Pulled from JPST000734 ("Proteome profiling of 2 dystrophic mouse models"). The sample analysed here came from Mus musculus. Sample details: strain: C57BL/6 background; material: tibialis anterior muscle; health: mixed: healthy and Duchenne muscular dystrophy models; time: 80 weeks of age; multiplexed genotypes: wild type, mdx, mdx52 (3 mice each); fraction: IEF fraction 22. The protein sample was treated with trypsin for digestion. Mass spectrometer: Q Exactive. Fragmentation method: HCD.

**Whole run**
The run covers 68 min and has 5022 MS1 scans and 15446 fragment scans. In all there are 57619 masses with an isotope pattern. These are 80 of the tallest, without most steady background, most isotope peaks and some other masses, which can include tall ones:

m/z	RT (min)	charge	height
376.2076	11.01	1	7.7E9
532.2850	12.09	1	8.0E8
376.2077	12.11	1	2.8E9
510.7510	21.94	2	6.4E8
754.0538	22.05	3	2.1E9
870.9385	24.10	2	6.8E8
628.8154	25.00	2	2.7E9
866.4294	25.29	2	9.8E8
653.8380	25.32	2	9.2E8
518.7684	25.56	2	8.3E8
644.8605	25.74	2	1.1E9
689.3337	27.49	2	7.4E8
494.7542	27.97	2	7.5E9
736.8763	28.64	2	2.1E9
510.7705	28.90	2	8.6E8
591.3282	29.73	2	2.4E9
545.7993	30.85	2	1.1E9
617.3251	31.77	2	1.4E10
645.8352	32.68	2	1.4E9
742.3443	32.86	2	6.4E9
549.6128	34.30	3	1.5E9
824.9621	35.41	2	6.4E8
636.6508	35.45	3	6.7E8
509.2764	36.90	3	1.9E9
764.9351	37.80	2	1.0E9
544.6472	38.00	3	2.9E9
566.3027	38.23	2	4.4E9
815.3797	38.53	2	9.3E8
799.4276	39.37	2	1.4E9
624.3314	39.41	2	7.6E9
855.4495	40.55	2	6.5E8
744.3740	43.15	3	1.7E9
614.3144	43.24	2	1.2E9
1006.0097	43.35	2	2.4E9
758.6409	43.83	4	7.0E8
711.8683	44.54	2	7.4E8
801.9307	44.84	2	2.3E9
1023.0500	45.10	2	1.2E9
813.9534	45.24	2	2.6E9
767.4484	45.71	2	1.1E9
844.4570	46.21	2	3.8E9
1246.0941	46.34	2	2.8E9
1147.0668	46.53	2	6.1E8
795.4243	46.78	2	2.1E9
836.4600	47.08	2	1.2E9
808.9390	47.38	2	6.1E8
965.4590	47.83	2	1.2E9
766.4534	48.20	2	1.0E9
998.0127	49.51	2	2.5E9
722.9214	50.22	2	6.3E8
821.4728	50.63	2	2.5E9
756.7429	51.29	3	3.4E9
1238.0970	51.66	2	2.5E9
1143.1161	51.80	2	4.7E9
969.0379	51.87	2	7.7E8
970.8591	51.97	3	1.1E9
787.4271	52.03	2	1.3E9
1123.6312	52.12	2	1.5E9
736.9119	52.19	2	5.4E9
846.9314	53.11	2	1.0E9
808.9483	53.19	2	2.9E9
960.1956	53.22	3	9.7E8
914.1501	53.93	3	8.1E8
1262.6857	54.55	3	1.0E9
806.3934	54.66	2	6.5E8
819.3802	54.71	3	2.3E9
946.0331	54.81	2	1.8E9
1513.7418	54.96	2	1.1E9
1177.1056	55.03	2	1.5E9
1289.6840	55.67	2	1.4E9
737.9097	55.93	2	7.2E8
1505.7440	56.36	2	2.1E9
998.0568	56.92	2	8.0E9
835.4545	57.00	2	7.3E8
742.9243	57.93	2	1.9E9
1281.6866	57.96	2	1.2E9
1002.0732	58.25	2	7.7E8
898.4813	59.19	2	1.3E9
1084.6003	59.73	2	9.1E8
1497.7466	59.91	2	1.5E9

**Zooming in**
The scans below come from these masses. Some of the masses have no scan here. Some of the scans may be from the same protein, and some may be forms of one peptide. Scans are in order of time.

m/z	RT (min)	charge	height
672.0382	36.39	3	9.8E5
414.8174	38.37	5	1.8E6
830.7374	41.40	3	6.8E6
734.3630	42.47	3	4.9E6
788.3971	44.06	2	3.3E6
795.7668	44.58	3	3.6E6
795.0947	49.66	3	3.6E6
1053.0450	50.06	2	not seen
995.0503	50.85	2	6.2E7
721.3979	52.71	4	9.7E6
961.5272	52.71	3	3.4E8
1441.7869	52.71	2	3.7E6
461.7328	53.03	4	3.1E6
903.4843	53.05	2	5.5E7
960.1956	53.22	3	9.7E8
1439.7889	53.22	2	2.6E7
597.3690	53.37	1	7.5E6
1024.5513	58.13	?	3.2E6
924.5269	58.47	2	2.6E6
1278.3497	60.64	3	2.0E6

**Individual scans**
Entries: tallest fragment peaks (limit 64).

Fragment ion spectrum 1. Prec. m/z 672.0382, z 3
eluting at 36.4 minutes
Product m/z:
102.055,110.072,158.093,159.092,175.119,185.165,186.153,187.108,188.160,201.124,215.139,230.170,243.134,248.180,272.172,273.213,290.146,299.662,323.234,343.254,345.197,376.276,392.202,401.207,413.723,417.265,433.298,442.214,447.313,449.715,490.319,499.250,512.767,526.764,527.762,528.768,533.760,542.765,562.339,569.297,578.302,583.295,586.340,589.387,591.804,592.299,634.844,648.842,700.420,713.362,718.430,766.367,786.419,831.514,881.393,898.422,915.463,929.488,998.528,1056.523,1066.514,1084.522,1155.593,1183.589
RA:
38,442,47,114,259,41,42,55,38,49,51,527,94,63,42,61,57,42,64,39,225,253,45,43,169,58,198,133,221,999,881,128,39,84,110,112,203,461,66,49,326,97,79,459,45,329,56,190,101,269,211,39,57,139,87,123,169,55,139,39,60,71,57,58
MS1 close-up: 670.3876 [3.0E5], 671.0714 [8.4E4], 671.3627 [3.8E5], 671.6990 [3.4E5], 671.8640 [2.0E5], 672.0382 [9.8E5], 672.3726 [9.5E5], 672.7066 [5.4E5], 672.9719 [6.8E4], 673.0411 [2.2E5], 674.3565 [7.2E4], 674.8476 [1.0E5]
Proposed sequence: [TMT6plex]-DD[Dehydrated]RGQDVSVLEVGGK[TMT6plex] (highly likely, 90%)
Source protein: Myomesin 2 (Myom2, Q14BI5)
Fragment ions:
b6++: 449.72
y3+: 490.32
intact tag: 230.17
b8++: 542.77
y4+: 589.39
b9++: 592.30
b11++: 713.36
y1+: 376.28
b1+: 345.20
y5+: 718.43
b8-H2O++: 533.76
y2+: 433.30
b10++: 648.84
y6+: 831.51
b2+: 442.21
b7++: 499.25
b6+: 898.42
y5-H2O+: 700.42
b9-H2O++: 583.30
int(LE): 243.13
b6-NH3+: 881.39
b8+: 1084.52
b8-H2O+: 1066.51
b9+: 1183.59
a9+: 1155.59
int(VS): 187.11
int(LE-CO): 215.14
b5++: 392.20
b3++: 299.66
a8+: 1056.52
b5-NH3+: 766.37
imm(E): 102.06

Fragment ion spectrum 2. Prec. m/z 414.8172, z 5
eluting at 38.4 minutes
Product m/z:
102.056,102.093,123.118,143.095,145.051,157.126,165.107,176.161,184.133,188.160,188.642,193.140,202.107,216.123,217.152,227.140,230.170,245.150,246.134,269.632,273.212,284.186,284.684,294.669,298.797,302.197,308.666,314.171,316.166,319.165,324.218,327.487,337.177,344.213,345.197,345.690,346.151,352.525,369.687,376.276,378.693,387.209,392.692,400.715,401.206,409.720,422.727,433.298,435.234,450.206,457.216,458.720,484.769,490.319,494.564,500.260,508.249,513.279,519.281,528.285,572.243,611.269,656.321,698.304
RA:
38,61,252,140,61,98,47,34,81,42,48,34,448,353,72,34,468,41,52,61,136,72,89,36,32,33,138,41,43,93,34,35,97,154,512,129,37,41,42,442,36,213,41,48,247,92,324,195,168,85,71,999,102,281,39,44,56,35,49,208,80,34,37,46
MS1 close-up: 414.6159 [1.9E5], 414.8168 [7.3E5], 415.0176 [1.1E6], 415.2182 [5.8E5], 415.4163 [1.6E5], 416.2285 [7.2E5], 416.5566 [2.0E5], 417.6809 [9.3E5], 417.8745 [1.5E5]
Against scan 1, the neutral mass is about 55.96 Da heavier. Recurring here: that scan's b1+, y1+, y2+ and y3+.
Proposed sequence: [TMT6plex]-DDRGQDVSVLEVGGK[TMT6plex] with a calcium ion in place of two protons (+37.947 Da); the site is not settled (highly likely, 90%)
Source protein: Myomesin 2 (Myom2, Q14BI5)
Fragment ions:
b6++: 458.72
b1+: 345.20
intact tag: 230.17
y1+: 376.28
y3+: 490.32
b5++: 401.21
y8++: 528.29
y2+: 433.30
y6++: 435.23
b3++: 308.67
y7++: 484.77
b4++: 337.18
b6-NH3++: 450.21
y2++: 217.15
int(DRGQ): 457.22
b7++: 508.25
y8-H2O++: 519.28
y1++: 188.64
y5-H2O++: 369.69
b5-NH3++: 392.69
b4-NH3+: 656.32
y5++: 378.69

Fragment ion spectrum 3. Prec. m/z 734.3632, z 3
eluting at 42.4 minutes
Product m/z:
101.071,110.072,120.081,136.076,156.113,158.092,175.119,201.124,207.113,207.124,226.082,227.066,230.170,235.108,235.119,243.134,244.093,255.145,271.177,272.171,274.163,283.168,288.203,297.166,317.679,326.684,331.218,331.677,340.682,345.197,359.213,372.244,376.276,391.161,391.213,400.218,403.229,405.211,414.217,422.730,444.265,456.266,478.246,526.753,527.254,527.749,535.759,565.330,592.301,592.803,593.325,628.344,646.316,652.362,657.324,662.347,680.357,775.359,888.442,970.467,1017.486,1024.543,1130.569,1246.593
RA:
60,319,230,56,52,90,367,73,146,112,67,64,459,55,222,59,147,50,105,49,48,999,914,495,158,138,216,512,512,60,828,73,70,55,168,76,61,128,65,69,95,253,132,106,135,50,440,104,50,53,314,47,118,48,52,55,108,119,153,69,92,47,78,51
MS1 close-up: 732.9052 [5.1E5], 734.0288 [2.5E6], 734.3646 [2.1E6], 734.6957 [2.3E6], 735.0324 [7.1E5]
Proposed sequence: [TMT6plex]-EPHSFQDLEIENEDLR as its M+1 isotope (almost certain, 99%)
Source protein: Uveal autoantigen with coiled-coil domains and ankyrin repeats (Uaca, Q8CGB3)
Fragment ions:
y2+: 288.20
b1+: 359.21
b4-H2O++: 331.68
b4++: 340.68
b3++: 297.17
intact tag: 230.17
b7++: 535.76
y1+: 175.12
imm(H): 110.07
b3+: 593.33
b2+: 456.27
imm(F): 120.08
int(PH): 235.12
a1+: 331.22
y7+: 888.44
int(QD): 244.09
int(SF-CO): 207.11
b7-H2O++ isotope: 527.25
b6++: 478.25
b5-H2O++: 405.21
y6+: 775.36
y5+: 646.32
int(PH-CO): 207.12
b4+: 680.36
b7-H2O++: 526.75
y2-NH3+: 271.18
a3+: 565.33
y8+: 1017.49
y1-NH3+: 158.09
y9+: 1130.57
b5++: 414.22
y3+: 403.23
imm(Q): 101.07
int(LE): 243.13
b4-H2O+: 662.35
int(FQD): 391.16
int(SF): 235.11
b8++ isotope: 592.80
b8++: 592.30
a4+: 652.36

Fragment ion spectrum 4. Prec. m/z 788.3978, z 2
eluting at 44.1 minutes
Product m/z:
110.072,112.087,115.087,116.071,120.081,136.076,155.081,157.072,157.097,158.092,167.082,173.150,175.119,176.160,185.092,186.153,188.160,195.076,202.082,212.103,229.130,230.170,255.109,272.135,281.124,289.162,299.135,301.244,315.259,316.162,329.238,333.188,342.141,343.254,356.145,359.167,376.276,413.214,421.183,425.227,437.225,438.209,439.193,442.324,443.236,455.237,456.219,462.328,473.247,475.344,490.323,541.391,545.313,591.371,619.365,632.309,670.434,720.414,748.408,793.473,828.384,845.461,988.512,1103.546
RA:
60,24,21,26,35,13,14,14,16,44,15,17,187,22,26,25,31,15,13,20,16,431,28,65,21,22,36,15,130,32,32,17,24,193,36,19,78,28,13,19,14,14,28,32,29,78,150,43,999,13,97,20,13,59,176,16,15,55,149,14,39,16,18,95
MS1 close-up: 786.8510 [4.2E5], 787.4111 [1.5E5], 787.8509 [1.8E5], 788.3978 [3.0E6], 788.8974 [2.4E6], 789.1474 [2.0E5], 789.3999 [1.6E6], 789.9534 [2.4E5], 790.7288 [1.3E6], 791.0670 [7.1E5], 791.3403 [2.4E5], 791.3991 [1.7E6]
Proposed sequence: [TMT6plex]-LFEEPE[Methyl]DPSNR (highly likely, 85%) / none of these (less likely, 15%)
Source protein: Serine/threonine-protein phosphatase 2A 55 kDa regulatory subunit B alpha isoform (Ppp2r2a, Q6P1F6) (or a close relative)
Fragment ions:
y4+: 473.25
intact tag: 230.17
b1+: 343.25
y1+: 175.12
b3+: 619.37
y4-NH3+: 456.22
b4+: 748.41
a1+: 315.26
b2+: 490.32
b7+: 1103.55
y4-H2O+: 455.24
y2-NH3+: 272.14
a3+: 591.37
a4+: 720.41
y1-NH3+: 158.09
a2+: 462.33
y7+: 828.38
int(PSN): 299.14
int(EEP): 356.15
imm(F): 120.08
int(PS): 185.09
imm(R-NH3): 112.09
y2+: 289.16
int(PSN-H2O): 281.12
y3-NH3+: 359.17
b6+: 988.51
b5+: 845.46
int(PS-CO): 157.10
int(PS-H2O): 167.08
int(SN): 202.08

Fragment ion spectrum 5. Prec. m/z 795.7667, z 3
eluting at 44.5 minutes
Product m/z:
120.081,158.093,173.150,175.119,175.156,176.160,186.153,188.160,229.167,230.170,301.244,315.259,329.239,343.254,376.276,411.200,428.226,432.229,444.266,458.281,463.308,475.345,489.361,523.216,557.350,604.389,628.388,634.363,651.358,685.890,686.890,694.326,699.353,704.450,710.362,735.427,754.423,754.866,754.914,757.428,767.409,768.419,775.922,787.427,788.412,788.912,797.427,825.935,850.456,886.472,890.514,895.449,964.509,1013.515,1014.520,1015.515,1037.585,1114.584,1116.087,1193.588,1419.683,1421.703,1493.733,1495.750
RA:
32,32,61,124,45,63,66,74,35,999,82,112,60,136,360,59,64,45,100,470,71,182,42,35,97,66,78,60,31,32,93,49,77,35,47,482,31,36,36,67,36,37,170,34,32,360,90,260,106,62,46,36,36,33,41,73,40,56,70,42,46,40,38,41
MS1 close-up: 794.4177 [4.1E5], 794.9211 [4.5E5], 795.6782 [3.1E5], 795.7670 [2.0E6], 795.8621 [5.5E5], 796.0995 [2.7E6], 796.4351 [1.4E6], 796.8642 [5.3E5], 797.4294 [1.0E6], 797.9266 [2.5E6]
Proposed sequence: [TMT6plex]-IDVAEEEK[TMT6plex]YDMEVK[TMT6plex] (almost certain, 99%)
Source protein: Troponin I, fast skeletal muscle (Tnni2, P13412)
Fragment ions:
intact tag: 230.17
y4+: 735.43
b2+: 458.28
y1+: 376.28
b10++: 825.94
y2+: 475.35
b1+: 343.25
a1+: 315.26
y5+: 850.46
b3+: 557.35
b8++: 686.89
b4+: 628.39
b7+: 1015.52
b5+: 757.43
y3+: 604.39
b6+: 886.47
y6+ isotope: 1014.52
b9++: 768.42
y12++: 964.51
y6+: 1013.52
y7++: 685.89

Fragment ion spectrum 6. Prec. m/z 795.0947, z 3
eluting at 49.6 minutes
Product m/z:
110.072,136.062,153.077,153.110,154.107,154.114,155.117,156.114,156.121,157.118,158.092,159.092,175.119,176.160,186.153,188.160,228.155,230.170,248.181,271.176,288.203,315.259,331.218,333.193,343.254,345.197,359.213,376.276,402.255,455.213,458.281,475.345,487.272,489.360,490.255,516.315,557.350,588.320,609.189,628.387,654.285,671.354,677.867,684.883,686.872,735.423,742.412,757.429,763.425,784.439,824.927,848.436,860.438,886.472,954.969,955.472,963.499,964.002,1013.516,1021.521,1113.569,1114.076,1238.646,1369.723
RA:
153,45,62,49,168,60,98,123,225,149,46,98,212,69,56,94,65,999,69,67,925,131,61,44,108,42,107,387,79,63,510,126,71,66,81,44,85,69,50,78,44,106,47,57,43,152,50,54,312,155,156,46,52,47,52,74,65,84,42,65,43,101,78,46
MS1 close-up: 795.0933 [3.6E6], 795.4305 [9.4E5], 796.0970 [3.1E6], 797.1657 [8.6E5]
Compared with scan 5, this peptide measures about 2.02 Da lighter. Recurring here: scan 5's b1+, b2+, b3+, b4+, b5+, b6+, y1+ and y2+. Shifted by that mass, divided by the ion's charge: that scan's y5+ to 848.44, y7++ to 684.88, y12++ to 963.50.
Proposed sequence: [TMT6plex]-IDVAEEEK[TMT6plex]YD[Dehydrated]M[Oxidation]EVK[TMT6plex] (more likely than not, 80%) / [TMT6plex]-IDVAEEEK[TMT6plex]YDM[Oxidation]E[Dehydrated]VK[TMT6plex] (less likely, 10%)
The peaks do not settle the modification site.
Source protein: Troponin I, fast skeletal muscle (Tnni2, P13412)
Fragment ions for the leading candidate:
intact tag: 230.17
b2+: 458.28
y1+: 376.28
y5-CH4SO+: 784.44
a1+: 315.26
y2+: 475.35
b1+: 343.25
b3+: 557.35
y12++ isotope: 964.00
b4+: 628.39
b12++ isotope: 955.47
y12++: 963.50
y7++: 684.88
b5+: 757.43
b12++: 954.97
b6+: 886.47
y5+: 848.44

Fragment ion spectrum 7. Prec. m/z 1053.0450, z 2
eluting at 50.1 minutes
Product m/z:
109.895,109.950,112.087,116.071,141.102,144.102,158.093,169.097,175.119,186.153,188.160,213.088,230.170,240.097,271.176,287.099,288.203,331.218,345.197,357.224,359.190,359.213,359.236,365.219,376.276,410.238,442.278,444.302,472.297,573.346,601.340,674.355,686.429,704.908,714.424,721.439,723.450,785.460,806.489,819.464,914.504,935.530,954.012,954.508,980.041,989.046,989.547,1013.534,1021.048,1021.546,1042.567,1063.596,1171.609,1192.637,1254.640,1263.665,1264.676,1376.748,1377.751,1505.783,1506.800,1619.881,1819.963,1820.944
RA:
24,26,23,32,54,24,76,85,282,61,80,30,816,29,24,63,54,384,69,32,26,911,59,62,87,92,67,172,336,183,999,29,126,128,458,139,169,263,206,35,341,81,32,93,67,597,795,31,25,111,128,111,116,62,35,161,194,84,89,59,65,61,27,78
Proposed sequence: [TMT6plex]-EIEIAEQEM[Oxidation]PALM[Oxidation]ALR (almost certain, 99%)
Source protein: Putative adenosylhomocysteinase 3 (Ahcyl2, Q68FL4)
Fragment ions:
b3+: 601.34
b1+: 359.21
intact tag: 230.17
b4+: 714.42
a1+: 331.22
b6+: 914.50
b2+: 472.30
y1+: 175.12
b5+: 785.46
a3+: 573.35
a2+: 444.30
y7-CH4SO+: 723.45
b7+: 1042.57
a4+: 686.43
b8+: 1171.61
int(PA): 169.10
y1-NH3+: 158.09
y4-CH4SO+: 442.28
y3+: 359.24
y2+: 288.20
int(PA-CO): 141.10
b9-CH4SO+: 1254.64
parent-CH4SO++: 1021.05
y2-NH3+: 271.18
imm(R-NH3): 112.09

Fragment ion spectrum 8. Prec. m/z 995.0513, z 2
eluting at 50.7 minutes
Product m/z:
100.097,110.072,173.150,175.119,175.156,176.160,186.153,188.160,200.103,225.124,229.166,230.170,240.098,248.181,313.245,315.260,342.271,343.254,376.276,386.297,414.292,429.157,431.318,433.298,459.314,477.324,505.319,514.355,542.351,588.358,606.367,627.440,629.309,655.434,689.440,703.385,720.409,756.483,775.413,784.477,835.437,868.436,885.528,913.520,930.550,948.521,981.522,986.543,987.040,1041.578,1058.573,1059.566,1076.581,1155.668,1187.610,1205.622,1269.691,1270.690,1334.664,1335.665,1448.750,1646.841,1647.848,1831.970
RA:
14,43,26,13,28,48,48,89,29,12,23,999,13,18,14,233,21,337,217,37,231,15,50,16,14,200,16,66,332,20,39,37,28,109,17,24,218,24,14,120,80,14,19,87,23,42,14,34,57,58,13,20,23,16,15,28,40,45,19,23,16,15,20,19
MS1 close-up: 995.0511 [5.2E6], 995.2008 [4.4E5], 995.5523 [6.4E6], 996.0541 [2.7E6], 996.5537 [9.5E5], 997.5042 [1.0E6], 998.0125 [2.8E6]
Proposed sequence: [TMT6plex]-IAQLEEQLDNETK[TMT6plex] (almost certain, 99%)
Source protein: Myosin-9 (Myh9, Q8VDD5)
Fragment ions:
intact tag: 230.17
b1+: 343.25
b3+: 542.35
a1+: 315.26
b2+: 414.29
y4+: 720.41
y1+: 376.28
y2+: 477.32
b5+: 784.48
b4+: 655.43
b6+: 913.52
y5+: 835.44
a3+: 514.36
b7+: 1041.58
parent-NH3++ isotope: 987.04
b9+ isotope: 1270.69
y6+: 948.52
b9+: 1269.69
y3+: 606.37
a4+: 627.44
a2+: 386.30
parent-NH3++: 986.54
int(AQ): 200.10
y8+: 1205.62
a5+: 756.48
y4-NH3+: 703.39
y7+: 1076.58
y9+ isotope: 1335.67
y12+ isotope: 1647.85
y3-H2O+: 588.36
y9+: 1334.66
a6+: 885.53
y8-H2O+: 1187.61
y12+: 1646.84
y2-H2O+: 459.31
y7-H2O+: 1058.57

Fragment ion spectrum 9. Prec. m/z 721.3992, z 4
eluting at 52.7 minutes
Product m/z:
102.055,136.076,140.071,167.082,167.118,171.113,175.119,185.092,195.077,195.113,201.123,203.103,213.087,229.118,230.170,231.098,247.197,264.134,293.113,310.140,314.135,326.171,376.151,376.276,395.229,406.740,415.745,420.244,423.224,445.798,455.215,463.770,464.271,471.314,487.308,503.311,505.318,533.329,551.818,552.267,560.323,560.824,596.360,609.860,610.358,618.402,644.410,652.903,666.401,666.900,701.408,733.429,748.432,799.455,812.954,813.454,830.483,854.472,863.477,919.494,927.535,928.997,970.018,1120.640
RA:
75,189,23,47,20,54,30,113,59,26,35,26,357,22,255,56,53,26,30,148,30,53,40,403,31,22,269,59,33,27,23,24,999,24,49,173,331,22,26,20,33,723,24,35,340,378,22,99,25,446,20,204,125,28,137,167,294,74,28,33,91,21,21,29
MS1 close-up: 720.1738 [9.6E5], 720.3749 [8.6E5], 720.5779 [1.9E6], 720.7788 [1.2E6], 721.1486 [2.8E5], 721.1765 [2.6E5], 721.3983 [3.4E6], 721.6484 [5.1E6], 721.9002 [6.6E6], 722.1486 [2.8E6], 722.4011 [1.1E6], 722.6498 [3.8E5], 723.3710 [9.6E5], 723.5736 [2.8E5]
Proposed sequence: [TMT6plex]-W[Trp->Kynurenin]LK[TMT6plex]DDVLYETETPPDLEK[TMT6plex] (highly likely, 90%)
Source protein: Myomesin 2 (Myom2, Q14BI5)
Fragment ions:
y6++: 464.27
b5++: 560.82
b7++: 666.90
y1+: 376.28
y3+: 618.40
int(PD): 213.09
b6++: 610.36
y2+: 505.32
y5+: 830.48
y5++: 415.75
intact tag: 230.17
y4+: 733.43
imm(Y): 136.08
b4++: 503.31
y5-NH3+: 813.45
int(PPD): 310.14
b9++: 812.95
b8++: 748.43
int(PD-CO): 185.09
y6+: 927.54
imm(E): 102.06
b10-H2O++: 854.47
b1+: 420.24
int(ET): 231.10
int(PDL): 326.17
y2-H2O+: 487.31
int(DL-CO): 201.12
b11-NH3++: 919.49
int(PPDL): 423.22
int(YE): 293.11
b5+: 1120.64
b10++: 863.48
b3++: 445.80
int(ET-CO): 203.10
int(PP): 195.11
b5-H2O++: 551.82
int(PDLE): 455.22
b2+: 533.33
y5-H2O++: 406.74
int(DL): 229.12
b12-NH3++: 970.02
int(LK[TMT6plex]DD): 701.41
int(PPDLE): 552.27
int(PP-CO): 167.12

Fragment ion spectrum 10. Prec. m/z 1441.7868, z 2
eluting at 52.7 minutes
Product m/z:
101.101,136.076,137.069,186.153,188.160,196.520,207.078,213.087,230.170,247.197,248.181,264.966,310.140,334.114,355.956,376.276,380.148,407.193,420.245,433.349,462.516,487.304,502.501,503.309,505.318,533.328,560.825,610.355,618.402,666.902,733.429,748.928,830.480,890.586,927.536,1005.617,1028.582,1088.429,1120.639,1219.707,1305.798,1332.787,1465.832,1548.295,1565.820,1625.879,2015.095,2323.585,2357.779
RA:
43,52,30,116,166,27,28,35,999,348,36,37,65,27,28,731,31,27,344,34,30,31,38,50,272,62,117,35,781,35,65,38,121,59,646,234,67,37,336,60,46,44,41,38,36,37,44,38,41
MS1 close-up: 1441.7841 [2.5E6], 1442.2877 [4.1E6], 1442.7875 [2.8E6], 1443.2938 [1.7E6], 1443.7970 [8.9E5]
The same neutral mass as scan 9, at another charge and at about the same time. Recurring here: scan 9's b2+, b5+, y1+, y2+, y3+, y4+, y5+ and y6+.
Proposed sequence: [TMT6plex]-W[Trp->Kynurenin]LK[TMT6plex]DDVLYETETPPDLEK[TMT6plex] (highly likely, 90%)
Source protein: Myomesin 2 (Myom2, Q14BI5)
Fragment ions:
intact tag: 230.17
y3+: 618.40
y1+: 376.28
y6+: 927.54
b1+: 420.25
b5+: 1120.64
y2+: 505.32
b4+: 1005.62
y5+: 830.48
y7+: 1028.58
int(PPD): 310.14
y4+: 733.43
b2+: 533.33
b6+: 1219.71
b3+: 890.59
imm(Y): 136.08
b7+: 1332.79
int(PD): 213.09
y2-H2O+: 487.30

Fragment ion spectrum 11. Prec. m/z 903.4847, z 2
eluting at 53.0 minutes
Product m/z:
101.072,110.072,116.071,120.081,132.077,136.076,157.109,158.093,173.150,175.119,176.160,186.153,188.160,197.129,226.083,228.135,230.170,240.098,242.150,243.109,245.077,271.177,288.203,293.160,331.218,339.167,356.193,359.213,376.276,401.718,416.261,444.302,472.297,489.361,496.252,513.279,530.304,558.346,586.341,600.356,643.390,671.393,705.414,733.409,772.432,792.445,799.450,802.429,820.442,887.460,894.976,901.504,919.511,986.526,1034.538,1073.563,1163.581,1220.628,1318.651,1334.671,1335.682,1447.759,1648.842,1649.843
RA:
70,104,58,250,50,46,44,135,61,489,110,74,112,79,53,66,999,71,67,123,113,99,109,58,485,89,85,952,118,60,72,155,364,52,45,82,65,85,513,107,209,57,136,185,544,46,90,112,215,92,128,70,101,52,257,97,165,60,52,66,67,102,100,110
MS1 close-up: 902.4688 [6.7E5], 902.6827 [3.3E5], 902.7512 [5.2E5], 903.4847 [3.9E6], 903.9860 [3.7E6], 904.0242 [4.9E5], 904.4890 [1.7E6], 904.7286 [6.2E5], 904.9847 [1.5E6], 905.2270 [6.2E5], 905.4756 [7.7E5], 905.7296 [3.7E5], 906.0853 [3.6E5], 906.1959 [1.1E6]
Proposed sequence: [TMT6plex]-ELNFSVDEINQIR (almost certain, 99%)
Source protein: Ankyrin-3 (Ank3, G5E8K5)
Fragment ions:
intact tag: 230.17
b1+: 359.21
y6+: 772.43
b3+: 586.34
y1+: 175.12
a1+: 331.22
b2+: 472.30
b7+: 1034.54
imm(F): 120.08
b5+: 820.44
y5+: 643.39
b4+: 733.41
b8+: 1163.58
a2+: 444.30
a4+: 705.41
y1-NH3+: 158.09
parent-NH3++: 894.98
int(NQ): 243.11
int(DE): 245.08
b5-H2O+: 802.43
y2+: 288.20
y12+: 1447.76
b6+: 919.51
y2-NH3+: 271.18
y9+: 1073.56
y7+: 887.46
a3+: 558.35
int(INQ): 356.19
y4-NH3+: 513.28
y3+: 416.26
imm(Q): 101.07
b6-H2O+: 901.50
y11+ isotope: 1335.68
int(QI): 242.15
int(LN): 228.14
y11+: 1334.67
y4+: 530.30
y10+: 1220.63
y8+: 986.53
a5+: 792.45
y1-H2O+: 157.11

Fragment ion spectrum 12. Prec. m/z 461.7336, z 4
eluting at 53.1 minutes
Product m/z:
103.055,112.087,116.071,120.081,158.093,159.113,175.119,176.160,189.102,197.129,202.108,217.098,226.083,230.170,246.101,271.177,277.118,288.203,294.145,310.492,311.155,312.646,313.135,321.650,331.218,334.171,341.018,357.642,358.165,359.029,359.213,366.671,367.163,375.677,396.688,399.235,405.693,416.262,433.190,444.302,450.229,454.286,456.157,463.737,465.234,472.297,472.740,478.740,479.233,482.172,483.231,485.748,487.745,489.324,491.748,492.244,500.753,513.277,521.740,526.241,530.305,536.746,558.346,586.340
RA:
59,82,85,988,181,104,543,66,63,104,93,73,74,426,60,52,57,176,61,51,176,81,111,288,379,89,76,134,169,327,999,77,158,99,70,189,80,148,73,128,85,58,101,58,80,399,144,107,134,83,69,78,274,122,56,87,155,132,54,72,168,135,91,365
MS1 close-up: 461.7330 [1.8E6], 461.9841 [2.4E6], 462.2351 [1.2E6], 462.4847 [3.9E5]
Against scan 11, the neutral mass is about 37.95 Da heavier. Shared peaks include scan 11's b1+, b2+, b3+, y1+, y2+, y3+ and y4+.
Proposed sequence: [TMT6plex]-ELNFSVDEINQIR with a calcium ion in place of two protons (+37.947 Da); the site is not settled (highly likely, 90%)
Source protein: Ankyrin-3 (Ank3, G5E8K5)
Fragment ions:
b1+: 359.21
imm(F): 120.08
y1+: 175.12
intact tag: 230.17
b2+: 472.30
a1+: 331.22
b3+: 586.34
y3-NH3+: 399.24
y1-NH3+: 158.09
y2+: 288.20
y4+: 530.31
y3+: 416.26
y4-NH3+: 513.28
a2+: 444.30
a3+: 558.35
imm(R-NH3): 112.09
y6++: 405.69
y6-H2O++: 396.69
b2-H2O+: 454.29
y2-NH3+: 271.18

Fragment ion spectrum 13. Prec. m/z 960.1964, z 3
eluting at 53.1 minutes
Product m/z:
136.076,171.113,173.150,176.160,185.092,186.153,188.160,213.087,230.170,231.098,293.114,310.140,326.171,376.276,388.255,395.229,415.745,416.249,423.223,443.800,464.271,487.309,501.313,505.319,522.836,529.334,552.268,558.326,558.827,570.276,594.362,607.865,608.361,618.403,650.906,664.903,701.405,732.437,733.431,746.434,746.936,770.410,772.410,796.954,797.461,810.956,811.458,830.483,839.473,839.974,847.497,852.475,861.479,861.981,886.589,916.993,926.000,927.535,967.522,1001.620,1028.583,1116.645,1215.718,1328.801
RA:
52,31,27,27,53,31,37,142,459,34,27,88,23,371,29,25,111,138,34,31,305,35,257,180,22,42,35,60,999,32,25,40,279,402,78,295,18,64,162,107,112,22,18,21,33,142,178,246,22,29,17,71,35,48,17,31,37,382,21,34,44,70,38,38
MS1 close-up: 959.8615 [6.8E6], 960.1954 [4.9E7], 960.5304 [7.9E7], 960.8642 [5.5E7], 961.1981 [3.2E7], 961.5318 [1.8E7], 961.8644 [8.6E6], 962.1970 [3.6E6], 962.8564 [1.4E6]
Relative to scan 10, this peptide measures about 3.99 Da lighter. The peaks in common include scan 10's y1+, y2+, y3+, y4+, y5+, y6+ and y7+. Shifted by that mass: scan 10's b1+ to 416.25, b2+ to 529.33, b3+ to 886.59, b4+ to 1001.62, b5+ to 1116.65.
Proposed sequence: [TMT6plex]-WLK[TMT6plex]DDVLYETETPPDLEK[TMT6plex] (almost certain, 99%)
Source protein: Myomesin 2 (Myom2, Q14BI5)
Fragment ions:
b5++: 558.83
intact tag: 230.17
y3+: 618.40
y6+: 927.54
y1+: 376.28
y6++: 464.27
b7++: 664.90
b6++: 608.36
b4++: 501.31
y5+: 830.48
y2+: 505.32
b9++ isotope: 811.46
y4+: 733.43
int(PD): 213.09
b9++: 810.96
b1+: 416.25
b8++ isotope: 746.94
y5++: 415.75
b8++: 746.43
int(PPD): 310.14
b10-H2O++: 852.48
b5+: 1116.65
int(PD-CO): 185.09
imm(Y): 136.08
b10++ isotope: 861.98
y7+: 1028.58
b2+: 529.33
b6+: 1215.72
b7+: 1328.80
b11++: 926.00
b10++: 861.48
y2-H2O+: 487.31
int(PPDLE): 552.27
int(PPDL): 423.22
int(ET): 231.10
b4+: 1001.62
b11-H2O++: 916.99
b3++: 443.80
a1+: 388.26
int(YE): 293.11
int(PDL): 326.17
b12-H2O++: 967.52
int(LK[TMT6plex]DD): 701.41
b3+: 886.59

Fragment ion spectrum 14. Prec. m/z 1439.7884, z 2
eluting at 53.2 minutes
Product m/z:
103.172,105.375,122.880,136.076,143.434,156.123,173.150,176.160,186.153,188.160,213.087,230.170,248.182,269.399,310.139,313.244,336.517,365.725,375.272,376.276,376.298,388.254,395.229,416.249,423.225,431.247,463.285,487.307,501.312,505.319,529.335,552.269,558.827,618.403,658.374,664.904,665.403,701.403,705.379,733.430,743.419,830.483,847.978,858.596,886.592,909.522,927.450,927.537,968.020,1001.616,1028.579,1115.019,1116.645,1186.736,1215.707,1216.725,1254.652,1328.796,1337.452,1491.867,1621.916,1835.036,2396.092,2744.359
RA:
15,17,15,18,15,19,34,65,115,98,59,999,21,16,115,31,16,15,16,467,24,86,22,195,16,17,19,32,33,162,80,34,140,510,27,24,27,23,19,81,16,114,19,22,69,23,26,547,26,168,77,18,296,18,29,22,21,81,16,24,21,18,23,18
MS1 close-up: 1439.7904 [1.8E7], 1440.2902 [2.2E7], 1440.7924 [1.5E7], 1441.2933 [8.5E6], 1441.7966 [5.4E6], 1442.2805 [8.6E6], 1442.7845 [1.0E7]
The same neutral mass as scan 13, at another charge and at about the same time. Shared peaks include that scan's b7+, y1+, y2+, y3+, y4+, y5+, y6+ and y7+.
Proposed sequence: [TMT6plex]-WLK[TMT6plex]DDVLYETETPPDLEK[TMT6plex] (almost certain, 99%)
Source protein: Myomesin 2 (Myom2, Q14BI5)
Fragment ions:
intact tag: 230.17
y6+: 927.54
y3+: 618.40
y1+: 376.28
b5+: 1116.65
b1+: 416.25
b4+: 1001.62
y2+: 505.32
int(PPD): 310.14
y5+: 830.48
a1+: 388.25
b7+: 1328.80
y4+: 733.43
b2+: 529.34
y7+: 1028.58
b3+: 886.59
int(PD): 213.09
int(PPDLE): 552.27
y2-H2O+: 487.31
b6+: 1215.71
b12-NH3++: 968.02
b8+: 1491.87
int(LK[TMT6plex]DD): 701.40
y6-H2O+: 909.52
a3+: 858.60
imm(Y): 136.08
int(PPDL): 423.23

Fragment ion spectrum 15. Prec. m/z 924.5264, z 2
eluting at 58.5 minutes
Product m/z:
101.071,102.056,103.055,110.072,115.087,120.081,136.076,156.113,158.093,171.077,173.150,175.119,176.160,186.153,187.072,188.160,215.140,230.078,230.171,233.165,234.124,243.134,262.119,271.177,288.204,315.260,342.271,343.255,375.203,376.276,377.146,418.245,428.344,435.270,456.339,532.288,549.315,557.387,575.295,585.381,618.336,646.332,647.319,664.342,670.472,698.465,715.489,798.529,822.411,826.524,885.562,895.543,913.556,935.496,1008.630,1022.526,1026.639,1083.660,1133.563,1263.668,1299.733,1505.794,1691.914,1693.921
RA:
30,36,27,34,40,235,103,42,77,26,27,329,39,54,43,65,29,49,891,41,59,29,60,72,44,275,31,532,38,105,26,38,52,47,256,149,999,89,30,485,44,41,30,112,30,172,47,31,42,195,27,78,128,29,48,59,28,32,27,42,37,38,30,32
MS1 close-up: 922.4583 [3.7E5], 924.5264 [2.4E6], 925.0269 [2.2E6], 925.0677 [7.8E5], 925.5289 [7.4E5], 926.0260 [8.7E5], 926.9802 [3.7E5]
Proposed sequence: [TMT6plex]-LLELQSIGTN[Deamidated]NFLR (almost certain, 99%)
Source protein: Mitochondrial proton/calcium exchanger protein (Letm1, Q9Z2I0)
Fragment ions:
y4+: 549.32
intact tag: 230.17
b1+: 343.26
b3+: 585.38
y1+: 175.12
a1+: 315.26
b2+: 456.34
imm(F): 120.08
b5+: 826.52
b4+: 698.47
y4-NH3+: 532.29
b6+: 913.56
y5+: 664.34
a3+: 557.39
b6-H2O+: 895.54
y1-NH3+: 158.09
y2-NH3+: 271.18
int(NF): 262.12
int(NF-CO): 234.12
y9+: 1022.53
a2+: 428.34
int(N[Deamidated]N): 230.08
b7-H2O+: 1008.63
y3+: 435.27
y2+: 288.20
y11+: 1263.67
y7+: 822.41
y3-NH3+: 418.25
y13+: 1505.79
int(NFL): 375.20
b10+: 1299.73
imm(E): 102.06
b8+: 1083.66
a5+: 798.53
imm(Q): 101.07
a4+: 670.47
y5-NH3+: 647.32
int(LE): 243.13
int(LE-CO): 215.14
y8+: 935.50
b7+: 1026.64
a6+: 885.56
y10-NH3+: 1133.56
int(N[Deamidated]NF): 377.15

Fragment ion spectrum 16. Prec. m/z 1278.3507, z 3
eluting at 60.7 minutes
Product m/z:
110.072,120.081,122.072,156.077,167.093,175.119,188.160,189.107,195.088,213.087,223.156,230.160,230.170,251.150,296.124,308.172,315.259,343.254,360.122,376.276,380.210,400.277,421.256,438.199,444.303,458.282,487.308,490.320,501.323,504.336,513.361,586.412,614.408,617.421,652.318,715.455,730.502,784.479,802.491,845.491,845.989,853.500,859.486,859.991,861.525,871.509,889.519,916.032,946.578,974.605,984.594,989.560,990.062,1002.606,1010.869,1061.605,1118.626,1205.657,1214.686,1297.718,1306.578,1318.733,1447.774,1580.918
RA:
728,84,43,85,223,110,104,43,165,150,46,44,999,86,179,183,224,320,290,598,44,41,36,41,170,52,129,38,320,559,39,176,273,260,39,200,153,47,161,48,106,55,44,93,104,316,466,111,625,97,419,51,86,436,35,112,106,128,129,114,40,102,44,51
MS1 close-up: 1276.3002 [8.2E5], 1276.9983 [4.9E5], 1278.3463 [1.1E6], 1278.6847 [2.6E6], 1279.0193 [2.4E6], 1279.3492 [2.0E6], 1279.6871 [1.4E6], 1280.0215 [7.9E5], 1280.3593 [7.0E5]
Proposed sequence: [TMT6plex]-LTGLTSSIPDM[Oxidation]ILGHLFSQEELSGN[Deamidated]SELIQK[TMT6plex] (highly likely, 95%)
Source protein: Protein NDRG2 (Ndrg2, Q9QYG0)
Fragment ions:
intact tag: 230.17
imm(H): 110.07
y6+: 946.58
y1+: 376.28
y2+: 504.34
b7+: 889.52
b8+: 1002.61
b8-H2O+: 984.59
b3+: 501.32
b1+: 343.25
b7-H2O+: 871.51
int(PDM[Oxidation]): 360.12
b4+: 614.41
y3+: 617.42
a1+: 315.26
int(GH-CO): 167.09
b5+: 715.46
int(LGH): 308.17
a4+: 586.41
b2+: 444.30
int(GH): 195.09
b6+: 802.49
y4+: 730.50
int(PD): 213.09
y2-NH3+: 487.31
b10+: 1214.69
y9+: 1205.66
b11-CH4SO+: 1297.72
y7+: 1061.61
y8+: 1118.63
a7+: 861.53
y10+: 1318.73
a8+: 974.61
int(HL): 251.15
imm(F): 120.08
b14-CH4SO+: 1580.92
b6-H2O+: 784.48
int(HL-CO): 223.16
y11+: 1447.77
int(ILGH): 421.26

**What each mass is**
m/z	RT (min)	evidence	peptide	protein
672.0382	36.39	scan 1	[TMT6plex]-DD[Dehydrated]RGQDVSVLEVGGK[TMT6plex]	Myom2
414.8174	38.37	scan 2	[TMT6plex]-DDRGQDVSVLEVGGK[TMT6plex] and a calcium ion in place of two protons (+37.947 Da), position not fixed by the fragments	Myom2
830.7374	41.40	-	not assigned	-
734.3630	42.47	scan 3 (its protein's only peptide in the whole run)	[TMT6plex]-EPHSFQDLEIENEDLR as its M+1 isotope	Uaca (rests on one peptide)
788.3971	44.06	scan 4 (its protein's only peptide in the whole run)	[TMT6plex]-LFEEPE[Methyl]DPSNR	Ppp2r2a (or a close relative) (rests on one peptide)
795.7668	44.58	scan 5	[TMT6plex]-IDVAEEEK[TMT6plex]YDMEVK[TMT6plex]	Tnni2
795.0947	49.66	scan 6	[TMT6plex]-IDVAEEEK[TMT6plex]YD[Dehydrated]M[Oxidation]EVK[TMT6plex] (site uncertain)	Tnni2
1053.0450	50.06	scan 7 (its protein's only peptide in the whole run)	[TMT6plex]-EIEIAEQEM[Oxidation]PALM[Oxidation]ALR	Ahcyl2 (rests on one peptide)
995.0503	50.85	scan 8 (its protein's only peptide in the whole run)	[TMT6plex]-IAQLEEQLDNETK[TMT6plex]	Myh9 (rests on one peptide)
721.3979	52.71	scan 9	[TMT6plex]-W[Trp->Kynurenin]LK[TMT6plex]DDVLYETETPPDLEK[TMT6plex]	Myom2
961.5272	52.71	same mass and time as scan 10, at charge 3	[TMT6plex]-W[Trp->Kynurenin]LK[TMT6plex]DDVLYETETPPDLEK[TMT6plex]	Myom2
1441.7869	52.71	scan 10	[TMT6plex]-W[Trp->Kynurenin]LK[TMT6plex]DDVLYETETPPDLEK[TMT6plex]	Myom2
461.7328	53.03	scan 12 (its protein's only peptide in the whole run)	[TMT6plex]-ELNFSVDEINQIR plus a calcium ion in place of two protons (+37.947 Da), site not determined	Ank3 (rests on one peptide)
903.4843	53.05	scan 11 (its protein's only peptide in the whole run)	[TMT6plex]-ELNFSVDEINQIR	Ank3 (rests on one peptide)
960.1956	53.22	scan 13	[TMT6plex]-WLK[TMT6plex]DDVLYETETPPDLEK[TMT6plex]	Myom2
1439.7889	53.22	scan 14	[TMT6plex]-WLK[TMT6plex]DDVLYETETPPDLEK[TMT6plex]	Myom2
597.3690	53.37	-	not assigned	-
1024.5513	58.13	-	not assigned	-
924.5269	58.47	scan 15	[TMT6plex]-LLELQSIGTN[Deamidated]NFLR	Letm1
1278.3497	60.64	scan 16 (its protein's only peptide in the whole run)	[TMT6plex]-LTGLTSSIPDM[Oxidation]ILGHLFSQEELSGN[Deamidated]SELIQK[TMT6plex]	Ndrg2 (rests on one peptide)

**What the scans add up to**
- Scans 1, 2, 9, 10, 13 and 14: 2 peptides of Myomesin 2 (Myom2, Q14BI5). These scans cover residues 1163-1180 and 1204-1218 of its 1463 residues.